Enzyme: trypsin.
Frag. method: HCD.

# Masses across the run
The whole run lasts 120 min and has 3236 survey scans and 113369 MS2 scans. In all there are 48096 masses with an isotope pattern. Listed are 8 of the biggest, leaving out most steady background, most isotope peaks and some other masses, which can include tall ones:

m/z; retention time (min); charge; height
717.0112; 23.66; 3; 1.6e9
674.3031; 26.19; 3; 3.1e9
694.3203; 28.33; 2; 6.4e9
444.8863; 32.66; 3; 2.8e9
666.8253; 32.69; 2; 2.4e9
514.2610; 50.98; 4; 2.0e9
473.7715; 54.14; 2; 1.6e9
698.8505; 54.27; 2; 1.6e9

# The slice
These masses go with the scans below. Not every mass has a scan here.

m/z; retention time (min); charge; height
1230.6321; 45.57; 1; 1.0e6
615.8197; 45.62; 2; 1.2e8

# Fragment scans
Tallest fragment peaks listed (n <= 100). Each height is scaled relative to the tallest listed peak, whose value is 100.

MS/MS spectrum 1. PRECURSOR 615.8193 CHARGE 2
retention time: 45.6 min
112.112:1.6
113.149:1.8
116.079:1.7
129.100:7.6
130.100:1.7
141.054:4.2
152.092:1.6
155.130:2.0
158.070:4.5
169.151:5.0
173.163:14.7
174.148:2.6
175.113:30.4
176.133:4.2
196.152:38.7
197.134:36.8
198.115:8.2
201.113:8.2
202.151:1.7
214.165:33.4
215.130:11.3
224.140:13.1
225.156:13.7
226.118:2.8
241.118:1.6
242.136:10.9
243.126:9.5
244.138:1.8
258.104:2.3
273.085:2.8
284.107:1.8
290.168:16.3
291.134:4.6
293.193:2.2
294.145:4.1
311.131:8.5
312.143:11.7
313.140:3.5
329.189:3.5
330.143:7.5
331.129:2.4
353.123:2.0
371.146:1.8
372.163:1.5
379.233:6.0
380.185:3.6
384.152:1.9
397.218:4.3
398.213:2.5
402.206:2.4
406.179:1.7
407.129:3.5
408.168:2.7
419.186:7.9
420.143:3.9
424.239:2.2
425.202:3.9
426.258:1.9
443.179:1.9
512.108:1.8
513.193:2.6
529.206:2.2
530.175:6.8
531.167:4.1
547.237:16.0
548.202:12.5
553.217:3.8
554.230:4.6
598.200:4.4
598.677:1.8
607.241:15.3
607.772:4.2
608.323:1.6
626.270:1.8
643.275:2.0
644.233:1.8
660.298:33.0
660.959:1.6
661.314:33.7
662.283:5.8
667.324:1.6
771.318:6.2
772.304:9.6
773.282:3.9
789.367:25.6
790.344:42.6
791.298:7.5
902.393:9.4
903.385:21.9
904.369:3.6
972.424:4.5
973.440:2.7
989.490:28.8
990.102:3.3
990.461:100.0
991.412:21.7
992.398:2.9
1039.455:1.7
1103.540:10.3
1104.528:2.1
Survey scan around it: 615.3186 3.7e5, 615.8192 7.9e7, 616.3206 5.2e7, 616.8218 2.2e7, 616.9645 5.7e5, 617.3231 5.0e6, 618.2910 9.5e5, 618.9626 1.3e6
Matched peaks: 175.113 -> y1, 419.186 -> y3, 547.237 -> y4, 789.367 -> y6, 989.490 -> y8, 329.189 -> b3, 643.275 -> y5-NH3, 972.424 -> y8-NH3, 224.140 -> b2-H2O, 312.143 -> b3-NH3, 424.239 -> b4-H2O, 1039.455 -> b9-NH3, 973.440 -> y8-NH3 iso1
Suggested sequence: QLSLELQEDR, probability 0.99

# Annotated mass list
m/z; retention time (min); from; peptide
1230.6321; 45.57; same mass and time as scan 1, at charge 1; QLSLELQEDR
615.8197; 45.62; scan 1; QLSLELQEDR